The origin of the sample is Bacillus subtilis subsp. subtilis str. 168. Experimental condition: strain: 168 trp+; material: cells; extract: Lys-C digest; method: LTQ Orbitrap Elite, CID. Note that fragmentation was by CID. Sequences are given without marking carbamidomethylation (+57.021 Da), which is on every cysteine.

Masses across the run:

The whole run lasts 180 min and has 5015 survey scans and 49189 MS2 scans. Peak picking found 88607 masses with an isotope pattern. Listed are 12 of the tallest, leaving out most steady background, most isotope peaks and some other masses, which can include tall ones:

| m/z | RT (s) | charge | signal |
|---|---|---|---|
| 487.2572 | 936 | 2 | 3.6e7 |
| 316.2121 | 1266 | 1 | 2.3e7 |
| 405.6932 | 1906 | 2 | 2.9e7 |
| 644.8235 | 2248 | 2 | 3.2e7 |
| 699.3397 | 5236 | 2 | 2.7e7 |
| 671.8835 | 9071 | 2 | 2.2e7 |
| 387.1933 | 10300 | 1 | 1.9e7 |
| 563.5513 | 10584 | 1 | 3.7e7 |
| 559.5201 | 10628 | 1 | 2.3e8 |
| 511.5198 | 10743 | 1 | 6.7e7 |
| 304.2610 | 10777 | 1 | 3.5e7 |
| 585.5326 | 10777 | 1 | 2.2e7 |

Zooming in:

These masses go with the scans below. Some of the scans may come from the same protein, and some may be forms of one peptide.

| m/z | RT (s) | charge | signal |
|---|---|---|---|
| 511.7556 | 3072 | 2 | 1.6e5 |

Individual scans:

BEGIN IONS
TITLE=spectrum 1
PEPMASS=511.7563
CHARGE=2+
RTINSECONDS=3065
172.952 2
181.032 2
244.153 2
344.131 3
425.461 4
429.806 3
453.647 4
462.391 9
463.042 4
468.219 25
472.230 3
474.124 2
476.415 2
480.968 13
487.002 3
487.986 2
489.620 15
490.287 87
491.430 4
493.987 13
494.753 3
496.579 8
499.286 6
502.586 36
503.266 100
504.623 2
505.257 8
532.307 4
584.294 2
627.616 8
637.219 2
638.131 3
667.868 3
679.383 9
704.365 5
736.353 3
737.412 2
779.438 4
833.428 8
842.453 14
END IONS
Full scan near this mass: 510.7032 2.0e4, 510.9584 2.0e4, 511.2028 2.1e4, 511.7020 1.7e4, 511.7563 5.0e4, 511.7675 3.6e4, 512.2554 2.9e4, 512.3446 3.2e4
Explained peaks:
344.131  b2
532.307  y5
679.383  y6
842.453  y7
Best candidate: (carb)-HYFGNITK
Match confidence: weak, 40%
Source protein: Lipoate-protein ligase LplJ (lplJ, O07608), if the peptide is right

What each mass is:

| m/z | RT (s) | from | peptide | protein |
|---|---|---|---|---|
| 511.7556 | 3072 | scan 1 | (carb)-HYFGNITK (only a guess) | lplJ, if the peptide is right |